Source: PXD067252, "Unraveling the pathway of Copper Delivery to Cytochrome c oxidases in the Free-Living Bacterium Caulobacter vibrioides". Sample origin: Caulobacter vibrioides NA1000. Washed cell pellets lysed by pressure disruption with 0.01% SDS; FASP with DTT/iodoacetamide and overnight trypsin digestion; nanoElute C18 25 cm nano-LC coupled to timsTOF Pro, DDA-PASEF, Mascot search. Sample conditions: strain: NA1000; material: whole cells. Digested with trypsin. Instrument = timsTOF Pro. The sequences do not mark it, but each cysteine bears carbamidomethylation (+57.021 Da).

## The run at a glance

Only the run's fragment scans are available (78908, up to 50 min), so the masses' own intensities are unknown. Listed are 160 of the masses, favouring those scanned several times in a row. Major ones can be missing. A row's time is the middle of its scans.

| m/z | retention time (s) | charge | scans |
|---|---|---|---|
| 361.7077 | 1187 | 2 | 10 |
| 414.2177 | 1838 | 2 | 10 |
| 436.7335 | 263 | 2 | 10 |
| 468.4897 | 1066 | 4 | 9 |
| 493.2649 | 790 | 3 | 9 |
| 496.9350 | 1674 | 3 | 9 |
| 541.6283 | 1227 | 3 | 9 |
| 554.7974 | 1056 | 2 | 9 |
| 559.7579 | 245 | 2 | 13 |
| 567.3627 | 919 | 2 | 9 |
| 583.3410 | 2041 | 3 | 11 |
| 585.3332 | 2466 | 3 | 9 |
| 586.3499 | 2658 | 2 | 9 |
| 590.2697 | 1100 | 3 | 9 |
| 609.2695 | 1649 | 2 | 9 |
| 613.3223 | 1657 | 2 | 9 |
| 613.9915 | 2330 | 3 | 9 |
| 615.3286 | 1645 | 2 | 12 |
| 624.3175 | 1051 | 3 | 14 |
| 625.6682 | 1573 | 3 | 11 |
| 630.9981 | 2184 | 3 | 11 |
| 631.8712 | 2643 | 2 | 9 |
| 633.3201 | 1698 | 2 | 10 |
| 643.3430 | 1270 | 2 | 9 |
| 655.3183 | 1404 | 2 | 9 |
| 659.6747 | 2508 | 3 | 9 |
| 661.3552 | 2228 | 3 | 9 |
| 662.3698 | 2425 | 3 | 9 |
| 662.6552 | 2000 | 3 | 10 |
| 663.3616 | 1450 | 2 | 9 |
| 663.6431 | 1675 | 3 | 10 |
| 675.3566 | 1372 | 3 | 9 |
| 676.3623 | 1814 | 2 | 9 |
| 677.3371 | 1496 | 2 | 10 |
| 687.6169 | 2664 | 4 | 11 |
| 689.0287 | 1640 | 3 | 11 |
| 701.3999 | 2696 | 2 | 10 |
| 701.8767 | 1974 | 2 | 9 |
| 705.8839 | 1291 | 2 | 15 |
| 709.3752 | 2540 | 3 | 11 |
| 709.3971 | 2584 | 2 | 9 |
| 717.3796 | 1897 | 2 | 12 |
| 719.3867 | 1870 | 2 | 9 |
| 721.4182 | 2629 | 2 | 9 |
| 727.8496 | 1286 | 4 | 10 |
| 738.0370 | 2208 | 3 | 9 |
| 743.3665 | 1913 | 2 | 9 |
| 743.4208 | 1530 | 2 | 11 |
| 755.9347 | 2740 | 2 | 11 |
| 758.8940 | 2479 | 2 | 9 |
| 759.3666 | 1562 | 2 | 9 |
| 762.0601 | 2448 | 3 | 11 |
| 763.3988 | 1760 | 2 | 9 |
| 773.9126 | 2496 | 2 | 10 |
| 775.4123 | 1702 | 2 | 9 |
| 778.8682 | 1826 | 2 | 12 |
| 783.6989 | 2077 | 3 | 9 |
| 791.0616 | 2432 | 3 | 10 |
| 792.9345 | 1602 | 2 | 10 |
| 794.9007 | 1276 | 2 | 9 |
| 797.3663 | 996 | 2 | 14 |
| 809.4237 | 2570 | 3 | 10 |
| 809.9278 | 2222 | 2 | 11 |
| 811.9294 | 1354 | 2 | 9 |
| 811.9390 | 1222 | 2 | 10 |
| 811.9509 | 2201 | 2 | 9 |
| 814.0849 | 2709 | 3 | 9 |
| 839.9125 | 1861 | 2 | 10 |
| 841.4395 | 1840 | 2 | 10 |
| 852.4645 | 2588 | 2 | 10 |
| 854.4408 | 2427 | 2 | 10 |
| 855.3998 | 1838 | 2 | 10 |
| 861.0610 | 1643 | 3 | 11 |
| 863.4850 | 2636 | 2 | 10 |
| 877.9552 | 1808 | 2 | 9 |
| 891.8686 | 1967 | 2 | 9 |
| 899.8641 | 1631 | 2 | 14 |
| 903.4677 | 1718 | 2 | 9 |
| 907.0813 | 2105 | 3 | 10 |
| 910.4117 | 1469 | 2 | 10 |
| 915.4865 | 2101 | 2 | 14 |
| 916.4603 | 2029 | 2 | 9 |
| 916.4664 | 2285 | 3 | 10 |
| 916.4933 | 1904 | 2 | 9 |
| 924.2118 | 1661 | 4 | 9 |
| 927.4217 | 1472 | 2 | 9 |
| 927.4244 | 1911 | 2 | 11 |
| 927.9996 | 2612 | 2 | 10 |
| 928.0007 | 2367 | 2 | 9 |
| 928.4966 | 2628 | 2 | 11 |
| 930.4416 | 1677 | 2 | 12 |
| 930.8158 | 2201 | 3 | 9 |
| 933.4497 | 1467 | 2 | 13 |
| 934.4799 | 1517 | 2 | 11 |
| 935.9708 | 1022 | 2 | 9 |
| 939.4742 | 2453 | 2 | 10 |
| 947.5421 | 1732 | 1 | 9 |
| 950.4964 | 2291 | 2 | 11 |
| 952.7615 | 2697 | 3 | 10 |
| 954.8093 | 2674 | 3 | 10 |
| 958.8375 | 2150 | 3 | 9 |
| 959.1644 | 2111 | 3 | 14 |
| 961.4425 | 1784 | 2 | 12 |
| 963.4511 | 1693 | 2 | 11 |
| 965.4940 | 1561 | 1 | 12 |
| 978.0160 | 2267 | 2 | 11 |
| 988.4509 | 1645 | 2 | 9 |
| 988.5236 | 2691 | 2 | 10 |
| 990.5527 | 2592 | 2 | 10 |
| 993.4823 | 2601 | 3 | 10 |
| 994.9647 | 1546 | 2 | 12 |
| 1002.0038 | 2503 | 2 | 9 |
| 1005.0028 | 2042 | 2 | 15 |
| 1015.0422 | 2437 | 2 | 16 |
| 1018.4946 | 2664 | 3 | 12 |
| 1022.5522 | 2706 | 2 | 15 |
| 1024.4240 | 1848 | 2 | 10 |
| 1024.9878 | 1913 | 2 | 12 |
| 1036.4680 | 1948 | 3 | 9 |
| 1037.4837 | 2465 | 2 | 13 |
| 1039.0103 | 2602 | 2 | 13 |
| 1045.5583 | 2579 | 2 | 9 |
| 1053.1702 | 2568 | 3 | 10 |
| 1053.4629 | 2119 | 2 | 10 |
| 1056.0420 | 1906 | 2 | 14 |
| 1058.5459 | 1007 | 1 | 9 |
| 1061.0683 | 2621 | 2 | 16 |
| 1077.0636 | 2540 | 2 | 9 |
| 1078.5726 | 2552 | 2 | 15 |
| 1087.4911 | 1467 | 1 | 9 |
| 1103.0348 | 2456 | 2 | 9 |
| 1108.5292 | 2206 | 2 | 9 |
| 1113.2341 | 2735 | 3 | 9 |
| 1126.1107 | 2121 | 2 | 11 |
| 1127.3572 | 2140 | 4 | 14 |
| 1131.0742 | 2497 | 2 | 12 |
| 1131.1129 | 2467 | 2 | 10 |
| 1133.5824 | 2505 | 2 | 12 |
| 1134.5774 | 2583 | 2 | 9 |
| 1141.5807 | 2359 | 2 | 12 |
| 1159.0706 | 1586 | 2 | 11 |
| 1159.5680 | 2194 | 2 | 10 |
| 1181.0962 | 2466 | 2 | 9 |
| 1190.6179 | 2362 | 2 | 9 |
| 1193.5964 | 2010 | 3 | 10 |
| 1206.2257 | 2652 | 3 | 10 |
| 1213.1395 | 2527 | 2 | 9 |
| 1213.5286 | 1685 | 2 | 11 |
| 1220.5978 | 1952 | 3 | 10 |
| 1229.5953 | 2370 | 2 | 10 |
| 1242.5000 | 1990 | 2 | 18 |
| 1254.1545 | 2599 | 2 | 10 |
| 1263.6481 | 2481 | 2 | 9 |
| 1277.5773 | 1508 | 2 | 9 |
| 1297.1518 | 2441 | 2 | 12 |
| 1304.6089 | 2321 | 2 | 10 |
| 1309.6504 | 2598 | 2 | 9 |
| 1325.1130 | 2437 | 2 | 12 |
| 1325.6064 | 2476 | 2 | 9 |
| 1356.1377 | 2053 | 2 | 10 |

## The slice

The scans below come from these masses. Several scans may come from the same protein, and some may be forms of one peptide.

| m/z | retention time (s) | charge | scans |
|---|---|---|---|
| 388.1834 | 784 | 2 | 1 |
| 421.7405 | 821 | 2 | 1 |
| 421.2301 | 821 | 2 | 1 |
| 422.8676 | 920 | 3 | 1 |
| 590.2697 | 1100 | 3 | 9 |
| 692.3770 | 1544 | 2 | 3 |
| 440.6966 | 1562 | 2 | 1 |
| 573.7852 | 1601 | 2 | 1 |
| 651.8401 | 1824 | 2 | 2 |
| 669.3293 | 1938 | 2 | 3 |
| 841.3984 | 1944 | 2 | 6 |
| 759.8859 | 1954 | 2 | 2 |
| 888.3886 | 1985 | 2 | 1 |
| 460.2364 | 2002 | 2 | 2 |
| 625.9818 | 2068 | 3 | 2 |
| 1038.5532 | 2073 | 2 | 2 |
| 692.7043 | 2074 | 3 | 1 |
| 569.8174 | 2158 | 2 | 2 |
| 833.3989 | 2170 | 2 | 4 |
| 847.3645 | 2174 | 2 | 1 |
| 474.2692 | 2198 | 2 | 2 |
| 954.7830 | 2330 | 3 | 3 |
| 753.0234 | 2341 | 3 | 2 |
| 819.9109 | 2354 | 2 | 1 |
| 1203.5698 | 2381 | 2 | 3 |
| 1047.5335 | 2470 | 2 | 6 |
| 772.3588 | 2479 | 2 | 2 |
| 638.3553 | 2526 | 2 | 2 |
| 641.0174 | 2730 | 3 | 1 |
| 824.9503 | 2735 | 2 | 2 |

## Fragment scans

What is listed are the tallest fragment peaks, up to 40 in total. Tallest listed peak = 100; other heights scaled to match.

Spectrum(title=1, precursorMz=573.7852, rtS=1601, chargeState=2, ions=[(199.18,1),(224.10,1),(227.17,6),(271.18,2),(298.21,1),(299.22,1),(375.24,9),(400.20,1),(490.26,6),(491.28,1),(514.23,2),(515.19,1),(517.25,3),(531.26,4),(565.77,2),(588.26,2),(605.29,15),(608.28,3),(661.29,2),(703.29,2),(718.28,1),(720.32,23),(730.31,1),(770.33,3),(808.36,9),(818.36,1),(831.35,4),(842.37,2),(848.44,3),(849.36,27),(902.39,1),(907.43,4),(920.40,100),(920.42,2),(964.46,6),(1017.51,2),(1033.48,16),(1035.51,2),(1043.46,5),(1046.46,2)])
Sequence: LLAEDDDSLR
Estimated confidence: 99%
Peak identities:
ion	m/z
y(3)	375.24
y(4)	490.26
y(5)	605.29
y(6)	720.32
y(7)	849.36
y(8)	920.40
y(9)	1033.48
y(9)++	517.25
b(2)	227.17
b(3)	298.21
y(2)-NH3	271.18
y(5)-NH3	588.26
y(6)-NH3	703.29
y(7)-H2O	831.35
y(8)-H2O	902.39
a(2)	199.18

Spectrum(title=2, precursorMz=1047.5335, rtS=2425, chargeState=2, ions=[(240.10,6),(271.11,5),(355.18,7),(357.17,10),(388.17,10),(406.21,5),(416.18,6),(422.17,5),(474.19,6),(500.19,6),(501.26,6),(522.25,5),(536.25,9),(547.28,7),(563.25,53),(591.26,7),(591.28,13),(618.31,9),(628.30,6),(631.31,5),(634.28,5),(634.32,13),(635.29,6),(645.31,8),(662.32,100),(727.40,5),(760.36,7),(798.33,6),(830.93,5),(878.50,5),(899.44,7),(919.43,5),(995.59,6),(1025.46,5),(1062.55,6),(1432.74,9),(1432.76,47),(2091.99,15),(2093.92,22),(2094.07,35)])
Sequence: AADTGFVPM[+15.9949]AAPAGLEVGYIK
Estimated confidence: 60%
Peak identities:
ion	m/z
y(8)	878.50
y(14)	1432.76
b(5)	416.18
b(6)	563.25
b(7)	662.32
y(16)-H2O++	830.93
b(3)-H2O	240.10
a(7)	634.32
precursor	2094.07

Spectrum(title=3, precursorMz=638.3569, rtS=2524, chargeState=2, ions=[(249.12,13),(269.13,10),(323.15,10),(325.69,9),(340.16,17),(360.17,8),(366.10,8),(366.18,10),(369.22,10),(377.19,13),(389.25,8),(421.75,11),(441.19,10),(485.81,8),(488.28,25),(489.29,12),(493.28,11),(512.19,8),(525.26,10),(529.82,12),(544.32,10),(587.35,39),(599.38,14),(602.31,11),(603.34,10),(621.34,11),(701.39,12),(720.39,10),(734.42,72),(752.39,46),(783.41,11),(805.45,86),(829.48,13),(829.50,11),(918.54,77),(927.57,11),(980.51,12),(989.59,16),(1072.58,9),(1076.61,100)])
Sequence: AQSALAFVAELR
Estimated confidence: 99%
Peak identities:
ion	m/z
y(4)	488.28
y(5)	587.35
y(6)	734.42
y(7)	805.45
y(8)	918.54
y(9)	989.59
y(10)	1076.61
b(3)-H2O	269.13
b(4)-H2O	340.16
b(6)-NH3	525.26

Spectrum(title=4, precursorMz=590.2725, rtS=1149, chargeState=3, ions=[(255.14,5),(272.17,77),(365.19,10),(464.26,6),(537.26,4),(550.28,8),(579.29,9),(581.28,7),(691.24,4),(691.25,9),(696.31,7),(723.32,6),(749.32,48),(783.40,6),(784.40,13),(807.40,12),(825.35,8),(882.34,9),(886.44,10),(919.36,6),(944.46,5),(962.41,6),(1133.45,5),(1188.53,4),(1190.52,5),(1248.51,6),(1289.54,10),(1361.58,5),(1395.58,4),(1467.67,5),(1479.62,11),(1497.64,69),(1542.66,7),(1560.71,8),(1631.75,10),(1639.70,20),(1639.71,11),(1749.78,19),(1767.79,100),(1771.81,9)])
Sequence: HAGVVDLDHEDGHDPR
Estimated confidence: 99%
Peak identities:
ion	m/z
y(2)	272.17
y(5)	581.28
y(6)	696.31
y(7)	825.35
y(8)	962.41
y(10)	1190.52
y(14)	1560.71
y(15)	1631.75
b(4)	365.19
b(5)	464.26
b(6)	579.29
b(8)	807.40
b(9)	944.46
b(10)++	537.26
b(11)	1188.53
b(14)	1497.64
b(14)++	749.32
y(2)-NH3	255.14
b(14)-H2O	1479.62
Looks chimeric with: KPFFCSGCPHNTSTK [z=3] - y(7) 784.40, y(11) 1248.51, y(12) 1395.58, y(14) 1639.70

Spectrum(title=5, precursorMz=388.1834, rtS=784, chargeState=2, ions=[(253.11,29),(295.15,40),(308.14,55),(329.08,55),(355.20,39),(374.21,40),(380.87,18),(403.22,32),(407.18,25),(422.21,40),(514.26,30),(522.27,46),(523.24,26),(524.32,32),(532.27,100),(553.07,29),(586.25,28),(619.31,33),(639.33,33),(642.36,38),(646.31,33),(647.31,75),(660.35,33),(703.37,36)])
Sequence: none found

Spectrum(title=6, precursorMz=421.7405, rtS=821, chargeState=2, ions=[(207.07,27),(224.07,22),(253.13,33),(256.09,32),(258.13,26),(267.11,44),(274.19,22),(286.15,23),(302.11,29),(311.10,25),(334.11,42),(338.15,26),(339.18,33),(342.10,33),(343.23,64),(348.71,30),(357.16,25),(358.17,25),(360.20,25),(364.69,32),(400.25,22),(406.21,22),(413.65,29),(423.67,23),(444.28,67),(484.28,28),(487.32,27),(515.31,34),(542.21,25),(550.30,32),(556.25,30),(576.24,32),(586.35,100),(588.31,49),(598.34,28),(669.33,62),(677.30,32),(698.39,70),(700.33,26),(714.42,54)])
Sequence: GAQAATPVK
Estimated confidence: 99%
Peak identities:
ion	m/z
y(3)	343.23
y(4)	444.28
y(5)	515.31
y(6)	586.35
y(7)	714.42
y(7)-H2O++	348.71

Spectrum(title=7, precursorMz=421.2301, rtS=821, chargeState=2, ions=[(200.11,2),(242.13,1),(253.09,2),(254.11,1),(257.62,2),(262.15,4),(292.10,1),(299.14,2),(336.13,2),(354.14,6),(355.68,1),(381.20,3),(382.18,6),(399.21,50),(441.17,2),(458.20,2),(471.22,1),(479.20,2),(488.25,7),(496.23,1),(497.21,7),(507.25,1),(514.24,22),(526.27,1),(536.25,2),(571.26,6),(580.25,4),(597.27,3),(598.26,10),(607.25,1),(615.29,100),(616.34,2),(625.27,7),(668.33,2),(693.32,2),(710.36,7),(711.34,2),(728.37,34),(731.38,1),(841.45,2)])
Sequence: LLTDHSR
Estimated confidence: 99%
Peak identities:
ion	m/z
y(2)	262.15
y(3)	399.21
y(4)	514.24
y(4)++	257.62
y(5)	615.29
y(6)	728.37
y(3)-H2O	381.20
y(3)-NH3	382.18
y(4)-H2O	496.23
y(4)-NH3	497.21
y(5)-H2O	597.27
y(5)-NH3	598.26
y(5)-H2O++	299.14
y(6)-H2O	710.36
y(6)-NH3	711.34
y(6)-H2O++	355.68
precursor	841.45
internal-DH	253.09
internal-TDH-H2O	336.13
internal-TDH	354.14
internal-TDHS	441.17

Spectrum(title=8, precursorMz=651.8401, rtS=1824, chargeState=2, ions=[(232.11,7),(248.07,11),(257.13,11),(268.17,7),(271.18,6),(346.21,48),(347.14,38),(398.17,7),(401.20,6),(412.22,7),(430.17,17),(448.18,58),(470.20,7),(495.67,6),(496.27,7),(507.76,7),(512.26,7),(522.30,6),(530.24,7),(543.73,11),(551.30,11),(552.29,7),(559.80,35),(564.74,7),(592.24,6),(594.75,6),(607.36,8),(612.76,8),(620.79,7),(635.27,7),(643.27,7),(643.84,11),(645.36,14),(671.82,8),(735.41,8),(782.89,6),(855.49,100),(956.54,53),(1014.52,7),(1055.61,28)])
Sequence: SCVTPIEAVGAAK
Estimated confidence: 90%
Peak identities:
ion	m/z
y(4)	346.21
y(7)	645.36
y(9)	855.49
y(10)	956.54
y(11)	1055.61
b(2)	248.07
b(3)	347.14
b(4)	448.18
y(3)-H2O	271.18
b(4)-H2O	430.17

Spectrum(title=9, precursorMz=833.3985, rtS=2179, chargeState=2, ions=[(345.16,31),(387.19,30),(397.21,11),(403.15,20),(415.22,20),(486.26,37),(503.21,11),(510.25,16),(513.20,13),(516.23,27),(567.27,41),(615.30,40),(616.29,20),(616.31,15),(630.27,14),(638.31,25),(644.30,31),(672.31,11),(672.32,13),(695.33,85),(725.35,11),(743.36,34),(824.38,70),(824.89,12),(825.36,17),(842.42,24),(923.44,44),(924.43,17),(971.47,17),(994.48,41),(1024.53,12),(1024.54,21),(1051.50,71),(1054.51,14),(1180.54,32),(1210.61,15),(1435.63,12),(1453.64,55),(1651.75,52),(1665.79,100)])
Sequence: LVSDAEGAVEGAGGMFR
Estimated confidence: 99%
Peak identities:
ion	m/z
y(4)	510.25
y(5)	567.27
y(6)	638.31
y(7)	695.33
y(8)	824.38
y(9)	923.44
y(10)	994.48
y(11)	1051.50
y(12)	1180.54
y(15)	1453.64
b(4)	415.22
b(5)	486.26
b(6)	615.30
b(7)	672.32
b(8)	743.36
b(9)	842.42
b(10)	971.47
y(15)-H2O	1435.63
b(8)-H2O	725.35
precursor-NH3++	824.89
precursor	1665.79
internal-SDAE	403.15

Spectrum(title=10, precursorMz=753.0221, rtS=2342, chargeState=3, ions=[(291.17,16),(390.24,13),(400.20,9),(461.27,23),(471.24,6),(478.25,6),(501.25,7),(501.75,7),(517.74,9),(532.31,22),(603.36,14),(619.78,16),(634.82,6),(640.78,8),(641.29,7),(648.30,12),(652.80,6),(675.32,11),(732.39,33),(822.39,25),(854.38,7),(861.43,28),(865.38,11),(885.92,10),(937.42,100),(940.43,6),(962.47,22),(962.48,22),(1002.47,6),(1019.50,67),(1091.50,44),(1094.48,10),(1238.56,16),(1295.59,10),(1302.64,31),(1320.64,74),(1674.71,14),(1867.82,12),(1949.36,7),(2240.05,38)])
Sequence: VHYAGFFDPGFGTEEAAAVGSK
Estimated confidence: 99%
Peak identities:
ion	m/z
y(3)	291.17
y(4)	390.24
y(5)	461.27
y(6)	532.31
y(7)	603.36
y(8)	732.39
y(9)	861.43
y(10)	962.48
y(11)	1019.50
y(14)	1320.64
b(3)	400.20
b(4)	471.24
b(6)	675.32
b(7)	822.39
b(8)	937.42
b(9)++	517.74
b(10)	1091.50
b(11)	1238.56
b(11)++	619.78
b(12)	1295.59
b(12)++	648.30
b(18)	1867.82
y(11)-NH3	1002.47
y(11)-H2O++	501.25
y(14)-H2O	1302.64
b(16)-H2O++	854.38
y(11)-H2O++ isotope	501.75

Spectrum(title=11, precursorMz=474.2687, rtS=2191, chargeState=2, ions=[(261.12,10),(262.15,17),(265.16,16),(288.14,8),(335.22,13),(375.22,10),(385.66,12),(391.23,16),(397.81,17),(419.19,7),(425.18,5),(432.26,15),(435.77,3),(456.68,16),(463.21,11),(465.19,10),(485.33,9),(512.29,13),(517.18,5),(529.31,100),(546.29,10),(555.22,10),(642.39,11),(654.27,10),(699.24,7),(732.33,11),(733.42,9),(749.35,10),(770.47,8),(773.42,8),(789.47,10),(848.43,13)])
Sequence: ASFLPGLSR
Estimated confidence: 99%
Peak identities:
ion	m/z
y(2)	262.15
y(4)	432.26
y(5)	529.31
y(5)++	265.16
y(6)	642.39
y(7)	789.47
b(8)	773.42
y(5)-NH3	512.29
b(3)-H2O	288.14

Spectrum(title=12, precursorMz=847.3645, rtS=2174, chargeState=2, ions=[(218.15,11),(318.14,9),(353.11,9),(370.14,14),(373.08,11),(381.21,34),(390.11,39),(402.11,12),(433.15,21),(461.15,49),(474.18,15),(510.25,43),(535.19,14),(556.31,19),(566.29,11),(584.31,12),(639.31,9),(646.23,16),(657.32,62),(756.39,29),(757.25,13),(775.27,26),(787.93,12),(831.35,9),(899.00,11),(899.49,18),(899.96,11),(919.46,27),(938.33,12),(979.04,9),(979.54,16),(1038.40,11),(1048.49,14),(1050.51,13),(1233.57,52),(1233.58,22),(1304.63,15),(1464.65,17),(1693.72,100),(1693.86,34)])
Sequence: unidentified

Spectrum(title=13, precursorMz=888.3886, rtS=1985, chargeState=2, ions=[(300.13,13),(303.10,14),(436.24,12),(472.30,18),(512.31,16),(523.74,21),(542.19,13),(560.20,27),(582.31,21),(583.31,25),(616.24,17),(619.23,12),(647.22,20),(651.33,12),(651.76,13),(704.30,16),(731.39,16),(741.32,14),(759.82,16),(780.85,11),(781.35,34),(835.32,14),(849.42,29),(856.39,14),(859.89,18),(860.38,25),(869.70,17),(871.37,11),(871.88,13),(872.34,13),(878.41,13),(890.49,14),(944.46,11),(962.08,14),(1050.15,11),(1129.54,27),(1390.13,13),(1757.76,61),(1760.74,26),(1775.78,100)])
Sequence: SEDNNSANSQFFLM[+15.9949]R
Estimated confidence: 90%
Peak identities:
ion	m/z
y(4)	582.31
y(7)	944.46
y(9)	1129.54
b(5)	560.20
b(6)	647.22
b(5)-H2O	542.19
a(6)	619.23

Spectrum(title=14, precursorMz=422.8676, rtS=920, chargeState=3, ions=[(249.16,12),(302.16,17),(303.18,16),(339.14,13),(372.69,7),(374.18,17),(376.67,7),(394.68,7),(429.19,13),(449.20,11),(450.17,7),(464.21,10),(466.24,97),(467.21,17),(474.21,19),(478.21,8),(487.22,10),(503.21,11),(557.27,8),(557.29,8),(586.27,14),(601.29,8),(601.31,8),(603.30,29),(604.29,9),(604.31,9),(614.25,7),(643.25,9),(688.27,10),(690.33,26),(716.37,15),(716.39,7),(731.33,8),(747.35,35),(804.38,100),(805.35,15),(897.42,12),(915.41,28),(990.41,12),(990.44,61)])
Sequence: LYGEGGSHYQR
Estimated confidence: 99%
Peak identities:
ion	m/z
y(2)	303.18
y(3)	466.24
y(4)	603.30
y(4)++	302.16
y(5)	690.33
y(6)	747.35
y(6)++	374.18
y(7)	804.38
y(8)++	467.21
y(9)	990.44
y(4)-NH3	586.27
y(8)-H2O	915.41
y(9)-NH3++	487.22
a(2)	249.16
internal-GGSH	339.14

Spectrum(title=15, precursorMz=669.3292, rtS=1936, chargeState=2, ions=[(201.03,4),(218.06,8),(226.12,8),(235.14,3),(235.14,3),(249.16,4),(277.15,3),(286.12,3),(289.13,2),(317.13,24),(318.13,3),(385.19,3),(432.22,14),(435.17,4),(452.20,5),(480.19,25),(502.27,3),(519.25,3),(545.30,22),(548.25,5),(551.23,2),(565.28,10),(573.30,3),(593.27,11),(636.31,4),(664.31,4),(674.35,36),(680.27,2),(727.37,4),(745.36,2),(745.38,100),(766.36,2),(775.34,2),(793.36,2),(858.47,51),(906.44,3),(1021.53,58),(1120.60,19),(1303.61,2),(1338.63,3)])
Sequence: GCVYIAEIQER
Estimated confidence: 99%
Peak identities:
ion	m/z
y(3)	432.22
y(4)	545.30
y(5)	674.35
y(6)	745.38
y(7)	858.47
y(8)	1021.53
y(9)	1120.60
b(2)	218.06
b(3)	317.13
b(4)	480.19
b(5)	593.27
b(6)	664.31
b(7)	793.36
b(8)	906.44
y(6)-H2O	727.37
y(8)-H2O++	502.27
b(7)-H2O	775.34
a(3)	289.13
a(4)	452.20
a(5)	565.28
internal-YI	277.15

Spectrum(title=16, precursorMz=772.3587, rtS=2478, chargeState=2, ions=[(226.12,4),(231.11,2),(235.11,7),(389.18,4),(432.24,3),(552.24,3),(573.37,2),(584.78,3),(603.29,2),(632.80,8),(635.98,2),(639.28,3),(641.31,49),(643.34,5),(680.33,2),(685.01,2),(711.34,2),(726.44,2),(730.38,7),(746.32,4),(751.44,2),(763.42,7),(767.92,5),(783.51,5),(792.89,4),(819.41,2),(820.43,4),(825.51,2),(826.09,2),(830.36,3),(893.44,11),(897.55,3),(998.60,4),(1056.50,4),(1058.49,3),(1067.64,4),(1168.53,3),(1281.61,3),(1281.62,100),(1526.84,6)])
Sequence: DFPQYYSYFSVK
Estimated confidence: 90%
Peak identities:
ion	m/z
y(5)	643.34
y(6)	730.38
y(7)	893.44
y(8)	1056.50
y(10)	1281.62
y(10)++	641.31
y(10)-NH3++	632.80
a(2)	235.11
internal-PQY	389.18
internal-PQYY	552.24
internal-PQYYS	639.28

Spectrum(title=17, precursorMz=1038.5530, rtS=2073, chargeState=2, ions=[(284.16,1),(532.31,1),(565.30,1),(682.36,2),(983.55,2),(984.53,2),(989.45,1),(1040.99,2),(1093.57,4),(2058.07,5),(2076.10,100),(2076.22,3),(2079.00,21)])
Sequence: VTTIEGLGGQHPVQQAWVR
Estimated confidence: 60%
Peak identities:
ion	m/z
y(8)	983.55
b(11)	1093.57
b(3)-H2O	284.16
precursor	2076.10

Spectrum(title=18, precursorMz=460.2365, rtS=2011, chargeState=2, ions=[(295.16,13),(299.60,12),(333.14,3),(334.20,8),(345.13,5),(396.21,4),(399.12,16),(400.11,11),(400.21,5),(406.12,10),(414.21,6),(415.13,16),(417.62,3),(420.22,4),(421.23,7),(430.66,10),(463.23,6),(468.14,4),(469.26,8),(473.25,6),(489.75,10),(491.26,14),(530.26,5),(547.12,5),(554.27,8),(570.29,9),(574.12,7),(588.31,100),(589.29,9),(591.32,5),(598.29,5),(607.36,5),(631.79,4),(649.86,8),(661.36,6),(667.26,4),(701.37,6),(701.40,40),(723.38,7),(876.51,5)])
Sequence: SMLPASWK
Estimated confidence: 98%
Peak identities:
ion	m/z
y(3)	420.22
y(4)	491.26
y(5)	588.31
y(6)	701.40
y(4)-H2O	473.25
y(5)-H2O	570.29

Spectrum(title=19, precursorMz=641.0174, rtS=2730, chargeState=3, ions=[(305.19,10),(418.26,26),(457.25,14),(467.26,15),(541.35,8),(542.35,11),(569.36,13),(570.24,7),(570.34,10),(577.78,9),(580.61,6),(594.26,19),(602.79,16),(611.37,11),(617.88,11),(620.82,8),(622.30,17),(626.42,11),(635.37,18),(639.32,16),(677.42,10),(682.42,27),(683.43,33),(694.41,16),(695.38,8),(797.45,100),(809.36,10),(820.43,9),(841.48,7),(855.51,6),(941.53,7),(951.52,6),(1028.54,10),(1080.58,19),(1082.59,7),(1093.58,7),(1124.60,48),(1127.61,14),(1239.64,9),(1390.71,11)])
Sequence: RGELLLDPGEFYILASK
Estimated confidence: 99%
Peak identities:
ion	m/z
y(3)	305.19
y(4)	418.26
y(6)	694.41
y(7)	841.48
y(10)	1124.60
y(11)	1239.64
b(6)	682.42
b(7)	797.45
b(9)	951.52
b(10)	1080.58
b(12)	1390.71
b(9)-H2O++	467.26
internal-PGEFY	594.26

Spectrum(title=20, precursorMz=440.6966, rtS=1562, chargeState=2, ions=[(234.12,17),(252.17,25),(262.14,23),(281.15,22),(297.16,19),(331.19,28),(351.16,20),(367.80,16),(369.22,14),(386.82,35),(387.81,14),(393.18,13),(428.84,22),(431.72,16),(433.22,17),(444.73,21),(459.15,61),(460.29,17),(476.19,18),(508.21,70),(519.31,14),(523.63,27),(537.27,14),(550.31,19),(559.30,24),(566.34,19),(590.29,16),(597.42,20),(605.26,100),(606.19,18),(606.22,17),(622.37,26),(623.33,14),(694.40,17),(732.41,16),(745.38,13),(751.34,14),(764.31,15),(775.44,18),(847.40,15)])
Sequence: AGFPDMDK
Estimated confidence: 99%
Peak identities:
ion	m/z
y(2)	262.14
y(3)	393.18
y(4)	508.21
y(5)	605.26
internal-PDMD	459.15

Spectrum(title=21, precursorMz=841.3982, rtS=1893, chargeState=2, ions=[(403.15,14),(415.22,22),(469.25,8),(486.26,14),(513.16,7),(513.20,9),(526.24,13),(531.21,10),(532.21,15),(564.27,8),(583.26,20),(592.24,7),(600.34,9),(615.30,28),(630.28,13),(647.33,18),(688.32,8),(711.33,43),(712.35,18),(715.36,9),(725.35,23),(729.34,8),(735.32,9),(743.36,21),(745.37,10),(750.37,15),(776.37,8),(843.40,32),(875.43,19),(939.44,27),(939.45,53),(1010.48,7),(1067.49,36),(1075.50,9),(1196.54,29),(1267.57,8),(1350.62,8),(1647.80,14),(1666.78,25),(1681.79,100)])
Compared with scan 9, this peptide measures about 16.00 Da heavier. Shared peaks include that scan's b(4), b(5), b(6) and b(8). Moved by the same mass: that scan's y(4) to 526.24, y(5) to 583.26, y(7) to 711.33, y(9) to 939.44, y(10) to 1010.48.
Sequence: LVSDAEGAVEGAGGM[+15.9949]FR
Estimated confidence: 99%
Peak identities:
ion	m/z
y(4)	526.24
y(5)	583.26
y(7)	711.33
y(9)	939.44
y(10)	1010.48
y(11)	1067.49
y(12)	1196.54
y(13)	1267.57
y(15)++	735.32
b(4)	415.22
b(5)	486.26
b(6)	615.30
b(8)	743.36
y(7)-CH4SO	647.33
y(8)-CH4SO	776.37
b(8)-H2O	725.35
a(8)	715.36
precursor	1681.79

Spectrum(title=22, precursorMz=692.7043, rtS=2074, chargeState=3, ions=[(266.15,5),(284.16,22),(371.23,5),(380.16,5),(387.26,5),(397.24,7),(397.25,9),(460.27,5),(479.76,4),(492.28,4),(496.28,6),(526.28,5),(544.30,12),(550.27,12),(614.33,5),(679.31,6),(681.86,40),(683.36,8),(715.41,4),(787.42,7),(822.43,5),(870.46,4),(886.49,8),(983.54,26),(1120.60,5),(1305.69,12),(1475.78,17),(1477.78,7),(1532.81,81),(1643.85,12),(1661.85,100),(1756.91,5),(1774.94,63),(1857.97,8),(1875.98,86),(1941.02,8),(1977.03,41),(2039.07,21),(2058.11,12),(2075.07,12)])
Sequence: VTTIEGLGGQHPVQQAWVR
Estimated confidence: 99%
Peak identities:
ion	m/z
y(3)	460.27
y(6)	787.42
y(7)	886.49
y(8)	983.54
y(8)++	492.28
y(9)	1120.60
y(11)	1305.69
y(12)++	681.86
y(13)	1475.78
y(14)	1532.81
y(15)	1661.85
y(16)	1774.94
y(17)	1875.98
y(18)	1977.03
b(5)	544.30
y(15)-H2O	1643.85
y(15)-H2O++	822.43
y(16)-H2O	1756.91
y(17)-H2O	1857.97
b(3)-H2O	284.16
b(4)-H2O	397.24
b(5)-H2O	526.28

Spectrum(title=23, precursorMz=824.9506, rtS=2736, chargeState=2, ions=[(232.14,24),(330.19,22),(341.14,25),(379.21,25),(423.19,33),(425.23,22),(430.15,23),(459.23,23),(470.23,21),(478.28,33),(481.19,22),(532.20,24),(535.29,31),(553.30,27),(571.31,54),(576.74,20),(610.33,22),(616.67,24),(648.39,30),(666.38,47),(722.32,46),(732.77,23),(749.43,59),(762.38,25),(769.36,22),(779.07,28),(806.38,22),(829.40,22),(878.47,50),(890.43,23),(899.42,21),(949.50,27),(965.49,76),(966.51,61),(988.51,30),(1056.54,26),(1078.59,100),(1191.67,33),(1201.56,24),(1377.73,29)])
Sequence: SVGVDLLSETGIVGFR
Estimated confidence: 99%
Peak identities:
ion	m/z
y(3)	379.21
y(4)	478.28
y(6)	648.39
y(7)	749.43
y(8)	878.47
y(9)	965.49
y(10)	1078.59
y(11)	1191.67
b(6)	571.31
b(6)-H2O	553.30
b(7)-H2O	666.38

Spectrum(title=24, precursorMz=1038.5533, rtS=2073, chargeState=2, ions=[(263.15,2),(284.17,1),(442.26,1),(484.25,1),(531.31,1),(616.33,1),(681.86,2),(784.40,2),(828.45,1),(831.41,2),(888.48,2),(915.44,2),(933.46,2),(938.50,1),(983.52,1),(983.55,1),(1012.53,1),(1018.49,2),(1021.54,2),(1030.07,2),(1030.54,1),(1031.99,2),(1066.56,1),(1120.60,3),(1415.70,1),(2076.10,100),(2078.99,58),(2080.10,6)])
Same neutral mass as scan 22, at another charge and at about the same time. Shared peaks include scan 22's y(8), y(9) and y(12)++.
Sequence: VTTIEGLGGQHPVQQAWVR
Estimated confidence: 90%
Peak identities:
ion	m/z
y(4)	531.31
y(8)	983.55
y(9)	1120.60
y(12)++	681.86
y(17)++	938.50
b(9)	828.45
y(3)-H2O	442.26
precursor	2076.10

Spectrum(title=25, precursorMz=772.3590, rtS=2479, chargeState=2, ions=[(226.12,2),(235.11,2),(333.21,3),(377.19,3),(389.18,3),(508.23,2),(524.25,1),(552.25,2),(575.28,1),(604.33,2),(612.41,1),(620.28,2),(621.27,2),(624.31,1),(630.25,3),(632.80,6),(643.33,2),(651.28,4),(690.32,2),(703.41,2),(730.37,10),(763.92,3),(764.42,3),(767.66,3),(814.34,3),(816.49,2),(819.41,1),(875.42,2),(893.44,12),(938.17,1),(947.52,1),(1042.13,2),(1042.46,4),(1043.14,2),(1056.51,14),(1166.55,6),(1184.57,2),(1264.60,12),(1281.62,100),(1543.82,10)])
Same precursor as scan 16 and at about the same time. Recurring here: scan 16's y(5), y(6), y(7), y(8) and y(10).
Sequence: DFPQYYSYFSVK
Estimated confidence: 99%
Peak identities:
ion	m/z
y(3)	333.21
y(5)	643.33
y(6)	730.37
y(7)	893.44
y(8)	1056.51
y(9)	1184.57
y(10)	1281.62
b(5)	651.28
b(6)	814.34
y(7)-H2O	875.42
y(9)-H2O	1166.55
y(10)-NH3	1264.60
y(10)-NH3++	632.80
a(2)	235.11
internal-PQ	226.12
internal-PQY	389.18
internal-PQYY	552.25

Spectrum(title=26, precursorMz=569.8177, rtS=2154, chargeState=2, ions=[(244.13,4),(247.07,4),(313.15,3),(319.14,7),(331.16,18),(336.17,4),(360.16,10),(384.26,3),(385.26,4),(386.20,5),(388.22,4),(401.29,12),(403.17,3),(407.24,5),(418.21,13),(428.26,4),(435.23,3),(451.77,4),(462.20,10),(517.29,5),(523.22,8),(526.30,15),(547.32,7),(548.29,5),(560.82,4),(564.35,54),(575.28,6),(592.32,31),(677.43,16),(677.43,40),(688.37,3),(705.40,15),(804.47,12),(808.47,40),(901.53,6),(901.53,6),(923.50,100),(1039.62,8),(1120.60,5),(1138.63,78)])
Sequence: SKDMLYLLR
Estimated confidence: 99%
Peak identities:
ion	m/z
y(3)	401.29
y(4)	564.35
y(5)	677.43
y(6)	808.47
y(7)	923.50
y(8)++	526.30
b(3)	331.16
b(4)	462.20
b(5)	575.28
y(3)-NH3	384.26
y(4)-NH3	547.32
y(8)-H2O++	517.29
b(3)-H2O	313.15
precursor-H2O++	560.82
precursor	1138.63
internal-KD	244.13
internal-DM	247.07
internal-DML	360.16
internal-DMLY	523.22

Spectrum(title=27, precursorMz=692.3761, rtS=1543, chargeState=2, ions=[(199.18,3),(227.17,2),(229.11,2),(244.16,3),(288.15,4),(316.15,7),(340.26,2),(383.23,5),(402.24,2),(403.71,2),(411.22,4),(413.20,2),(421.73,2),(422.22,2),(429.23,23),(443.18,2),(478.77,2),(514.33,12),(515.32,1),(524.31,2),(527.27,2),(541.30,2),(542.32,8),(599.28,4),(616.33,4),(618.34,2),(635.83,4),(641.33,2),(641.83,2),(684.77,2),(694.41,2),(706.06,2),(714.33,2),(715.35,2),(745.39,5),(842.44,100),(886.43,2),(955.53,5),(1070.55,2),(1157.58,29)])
Sequence: LLSDIPESERPK
Estimated confidence: 99%
Peak identities:
ion	m/z
y(5)	616.33
y(6)	745.39
y(7)	842.44
y(7)++	421.73
y(8)	955.53
y(9)	1070.55
y(10)	1157.58
y(11)++	635.83
b(2)	227.17
b(4)	429.23
b(5)	542.32
y(3)-NH3	383.23
y(7)-NH3++	413.20
y(9)-NH3++	527.27
b(4)-H2O	411.22
b(5)-H2O	524.31
a(2)	199.18
a(5)	514.33
internal-LSD	316.15
internal-PESE	443.18

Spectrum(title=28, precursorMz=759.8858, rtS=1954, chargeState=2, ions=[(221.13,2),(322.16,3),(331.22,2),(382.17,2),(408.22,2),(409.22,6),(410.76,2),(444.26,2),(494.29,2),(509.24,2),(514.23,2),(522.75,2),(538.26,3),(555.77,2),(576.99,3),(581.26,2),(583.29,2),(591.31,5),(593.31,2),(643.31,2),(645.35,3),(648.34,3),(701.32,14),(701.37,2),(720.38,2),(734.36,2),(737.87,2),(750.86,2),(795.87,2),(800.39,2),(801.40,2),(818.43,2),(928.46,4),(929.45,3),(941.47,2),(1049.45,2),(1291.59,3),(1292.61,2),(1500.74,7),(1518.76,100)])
Sequence: KVTFDQVYEAYR
Estimated confidence: 99%
Peak identities:
ion	m/z
y(3)	409.22
y(4)	538.26
y(5)	701.32
y(6)	800.39
y(7)	928.46
y(10)	1291.59
b(5)	591.31
b(7)	818.43
b(9)++	555.77
b(6)-H2O	701.37
b(7)-NH3	801.40
precursor	1518.76

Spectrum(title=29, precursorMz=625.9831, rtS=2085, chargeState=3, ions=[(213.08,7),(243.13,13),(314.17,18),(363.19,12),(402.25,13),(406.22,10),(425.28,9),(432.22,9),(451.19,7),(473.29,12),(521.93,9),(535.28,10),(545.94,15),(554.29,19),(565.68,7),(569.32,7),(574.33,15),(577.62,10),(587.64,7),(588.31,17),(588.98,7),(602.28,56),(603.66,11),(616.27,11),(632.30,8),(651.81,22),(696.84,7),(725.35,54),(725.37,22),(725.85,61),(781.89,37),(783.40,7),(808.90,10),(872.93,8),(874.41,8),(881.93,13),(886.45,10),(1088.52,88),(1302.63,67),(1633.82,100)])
Sequence: LEALFVDPEHHDAGIGR
Estimated confidence: 99%
Peak identities:
ion	m/z
y(4)	402.25
y(6)	588.31
y(7)	725.37
y(7)++	363.19
y(10)	1088.52
y(11)++	602.28
y(12)	1302.63
y(12)++	651.81
y(13)++	725.35
y(14)++	781.89
y(15)	1633.82
y(16)++	881.93
b(2)	243.13
b(3)	314.17
b(5)	574.33
y(15)-NH3++	808.90
y(16)-H2O++	872.93
y(13)++ isotope	725.85

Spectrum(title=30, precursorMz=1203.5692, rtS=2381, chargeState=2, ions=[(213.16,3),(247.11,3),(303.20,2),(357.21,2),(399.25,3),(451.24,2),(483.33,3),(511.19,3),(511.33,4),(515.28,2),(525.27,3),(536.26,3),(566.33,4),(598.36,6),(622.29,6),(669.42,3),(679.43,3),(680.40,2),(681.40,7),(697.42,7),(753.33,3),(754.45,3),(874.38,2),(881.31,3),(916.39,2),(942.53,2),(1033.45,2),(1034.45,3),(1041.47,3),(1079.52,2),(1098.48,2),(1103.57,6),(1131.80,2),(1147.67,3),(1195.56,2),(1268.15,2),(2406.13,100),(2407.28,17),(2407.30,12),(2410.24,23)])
Sequence: VLQGLSVGGEYGASATYMSEMAGK
Estimated confidence: 90%
Peak identities:
ion	m/z
y(6)	622.29
y(7)	753.33
y(8)	916.39
y(21)++	1033.45
b(2)	213.16
b(5)	511.33
b(6)	598.36
b(7)	697.42
b(8)	754.45
b(11)	1103.57
b(7)-NH3	680.40
a(5)	483.33
precursor	2406.13

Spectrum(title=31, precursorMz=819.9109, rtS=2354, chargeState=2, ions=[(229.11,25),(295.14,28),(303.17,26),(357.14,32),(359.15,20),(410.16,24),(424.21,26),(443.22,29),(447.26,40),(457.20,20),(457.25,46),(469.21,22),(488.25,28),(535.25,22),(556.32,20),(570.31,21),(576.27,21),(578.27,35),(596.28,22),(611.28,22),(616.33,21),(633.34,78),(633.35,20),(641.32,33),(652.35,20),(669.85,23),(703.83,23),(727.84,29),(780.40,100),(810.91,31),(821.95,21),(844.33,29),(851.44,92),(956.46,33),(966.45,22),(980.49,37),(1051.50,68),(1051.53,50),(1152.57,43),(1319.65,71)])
Sequence: TLSGQTAEAFWNSVK
Estimated confidence: 99%
Peak identities:
ion	m/z
y(4)	447.26
y(5)	633.34
y(6)	780.40
y(7)	851.44
y(8)	980.49
y(9)	1051.53
y(10)	1152.57
y(12)-H2O	1319.65
y(13)-H2O++	703.83
b(7)-H2O	641.32
precursor-H2O++	810.91

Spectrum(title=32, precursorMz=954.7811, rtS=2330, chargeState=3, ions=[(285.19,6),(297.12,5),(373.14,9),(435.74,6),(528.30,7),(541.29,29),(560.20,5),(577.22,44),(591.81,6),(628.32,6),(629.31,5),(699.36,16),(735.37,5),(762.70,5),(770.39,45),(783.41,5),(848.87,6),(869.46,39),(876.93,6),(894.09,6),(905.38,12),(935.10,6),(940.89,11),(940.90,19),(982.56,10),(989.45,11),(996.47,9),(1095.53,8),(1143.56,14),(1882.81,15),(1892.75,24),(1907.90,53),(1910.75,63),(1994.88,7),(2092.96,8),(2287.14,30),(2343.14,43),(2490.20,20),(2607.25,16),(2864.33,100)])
Sequence: DAADFGPPTGEAHADIDEAIVAASGATHR
Estimated confidence: 90%
Peak identities:
ion	m/z
y(5)	541.29
y(6)	628.32
y(7)	699.36
y(8)	770.39
y(9)	869.46
y(10)	982.56
y(12)++	591.81
y(23)++	1143.56
y(24)	2343.14
y(25)	2490.20
b(4)	373.14
b(6)	577.22
b(18)++	905.38
b(19)++	940.90
b(21)	2092.96

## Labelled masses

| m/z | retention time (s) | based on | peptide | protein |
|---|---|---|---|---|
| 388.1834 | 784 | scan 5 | unassigned | - |
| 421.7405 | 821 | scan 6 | GAQAATPVK | crbA |
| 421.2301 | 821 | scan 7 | LLTDHSR | 2'-deoxycytidine 5'-triphosphate deaminase (A0A0H3C8S3) |
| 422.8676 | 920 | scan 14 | LYGEGGSHYQR | 2'-deoxycytidine 5'-triphosphate deaminase (A0A0H3C8S3) |
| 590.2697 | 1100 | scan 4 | HAGVVDLDHEDGHDPR | 2'-deoxycytidine 5'-triphosphate deaminase (A0A0H3C8S3) |
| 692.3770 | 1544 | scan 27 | LLSDIPESERPK | peptidylprolyl isomerase (A0A0H3C747) |
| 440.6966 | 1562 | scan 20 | AGFPDMDK | DUF3088 domain-containing protein (A0A0H3C5N4) |
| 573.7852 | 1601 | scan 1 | LLAEDDDSLR | cpdR |
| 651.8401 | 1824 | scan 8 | SCVTPIEAVGAAK | Aerobic-type carbon monoxide dehydrogenase, small subunit CoxS (A0A0H3C536) |
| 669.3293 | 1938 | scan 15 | GCVYIAEIQER | 2'-deoxycytidine 5'-triphosphate deaminase (A0A0H3C8S3) |
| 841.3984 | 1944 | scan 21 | LVSDAEGAVEGAGGM[+15.9949]FR | crbA |
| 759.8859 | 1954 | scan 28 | KVTFDQVYEAYR | Methionine synthase (A0A0H3CBH9) |
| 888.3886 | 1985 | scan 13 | SEDNNSANSQFFLM[+15.9949]R | peptidylprolyl isomerase (A0A0H3C747) |
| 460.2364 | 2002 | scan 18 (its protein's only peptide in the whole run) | SMLPASWK | YcxB-like membrane protein (A0A0H3C547) (rests on one peptide) |
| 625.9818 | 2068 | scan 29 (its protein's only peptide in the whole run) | LEALFVDPEHHDAGIGR | Acetyltransferase, GNAT family (A0A0H3CBV0) (rests on one peptide) |
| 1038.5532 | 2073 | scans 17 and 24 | VTTIEGLGGQHPVQQAWVR | Aerobic-type carbon monoxide dehydrogenase, small subunit CoxS (A0A0H3C536) |
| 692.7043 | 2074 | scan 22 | VTTIEGLGGQHPVQQAWVR | Aerobic-type carbon monoxide dehydrogenase, small subunit CoxS (A0A0H3C536) |
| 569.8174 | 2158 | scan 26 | SKDMLYLLR | DUF3088 domain-containing protein (A0A0H3C5N4) |
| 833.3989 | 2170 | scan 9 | LVSDAEGAVEGAGGMFR | crbA |
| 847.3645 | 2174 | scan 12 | unassigned | - |
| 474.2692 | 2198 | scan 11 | ASFLPGLSR | 2'-deoxycytidine 5'-triphosphate deaminase (A0A0H3C8S3) |
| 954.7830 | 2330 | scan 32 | DAADFGPPTGEAHADIDEAIVAASGATHR | Aerobic-type carbon monoxide dehydrogenase, small subunit CoxS (A0A0H3C536) |
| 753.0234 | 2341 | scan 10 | VHYAGFFDPGFGTEEAAAVGSK | 2'-deoxycytidine 5'-triphosphate deaminase (A0A0H3C8S3) |
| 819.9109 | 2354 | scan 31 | TLSGQTAEAFWNSVK | Methionine synthase (A0A0H3CBH9) |
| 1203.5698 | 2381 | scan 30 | VLQGLSVGGEYGASATYMSEMAGK | Alpha-ketoglutarate permease (A0A0H3C6F0) |
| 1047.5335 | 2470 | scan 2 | AADTGFVPM[+15.9949]AAPAGLEVGYIK (uncertain) | peptidylprolyl isomerase (A0A0H3C747), if the peptide is right |
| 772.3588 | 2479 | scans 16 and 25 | DFPQYYSYFSVK | crbA |
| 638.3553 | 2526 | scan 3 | AQSALAFVAELR | Uncharacterized protein (A0A0H3CA54) |
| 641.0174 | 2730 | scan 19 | RGELLLDPGEFYILASK | 2'-deoxycytidine 5'-triphosphate deaminase (A0A0H3C8S3) |
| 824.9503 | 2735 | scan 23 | SVGVDLLSETGIVGFR | 2'-deoxycytidine 5'-triphosphate deaminase (A0A0H3C8S3) |

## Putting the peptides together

- Scans 4, 7, 10, 11, 14, 15, 19 and 23: 8 peptides of 2'-deoxycytidine 5'-triphosphate deaminase (CCNA_02320, A0A0H3C8S3). These scans cover residues 53-61, 86-96, 122-128, 177-192, 196-211, 221-237, 262-283 and 318-328 of its 341 residues.
- Scans 6, 9, 16, 21 and 25: 3 peptides of D-alanyl-D-alanine serine-type carboxypeptidase CrbA (crbA, A0A0H3C8K5). These scans cover residues 214-225, 361-369 and 405-421 of its 451 residues.
- Scans 8, 22, 24 and 32: 3 peptides of Aerobic-type carbon monoxide dehydrogenase, small subunit CoxS (CCNA_00022, A0A0H3C536). These scans cover residues 58-89 and 144-172 of its 176 residues. Scan 17 may belong here too.
- Scans 13 and 27: 2 peptides of peptidylprolyl isomerase (CCNA_01654, A0A0H3C747). These scans cover residues 175-189 and 233-244 of its 282 residues. Scan 2 may belong here too.
- Scans 20 and 26: 2 peptides of DUF3088 domain-containing protein (CCNA_00344, A0A0H3C5N4). These scans cover residues 2-18 of its 115 residues.
- Scans 28 and 31: 2 peptides of Methionine synthase (CCNA_02222, A0A0H3CBH9). These scans cover residues 160-171 and 229-243 of its 358 residues.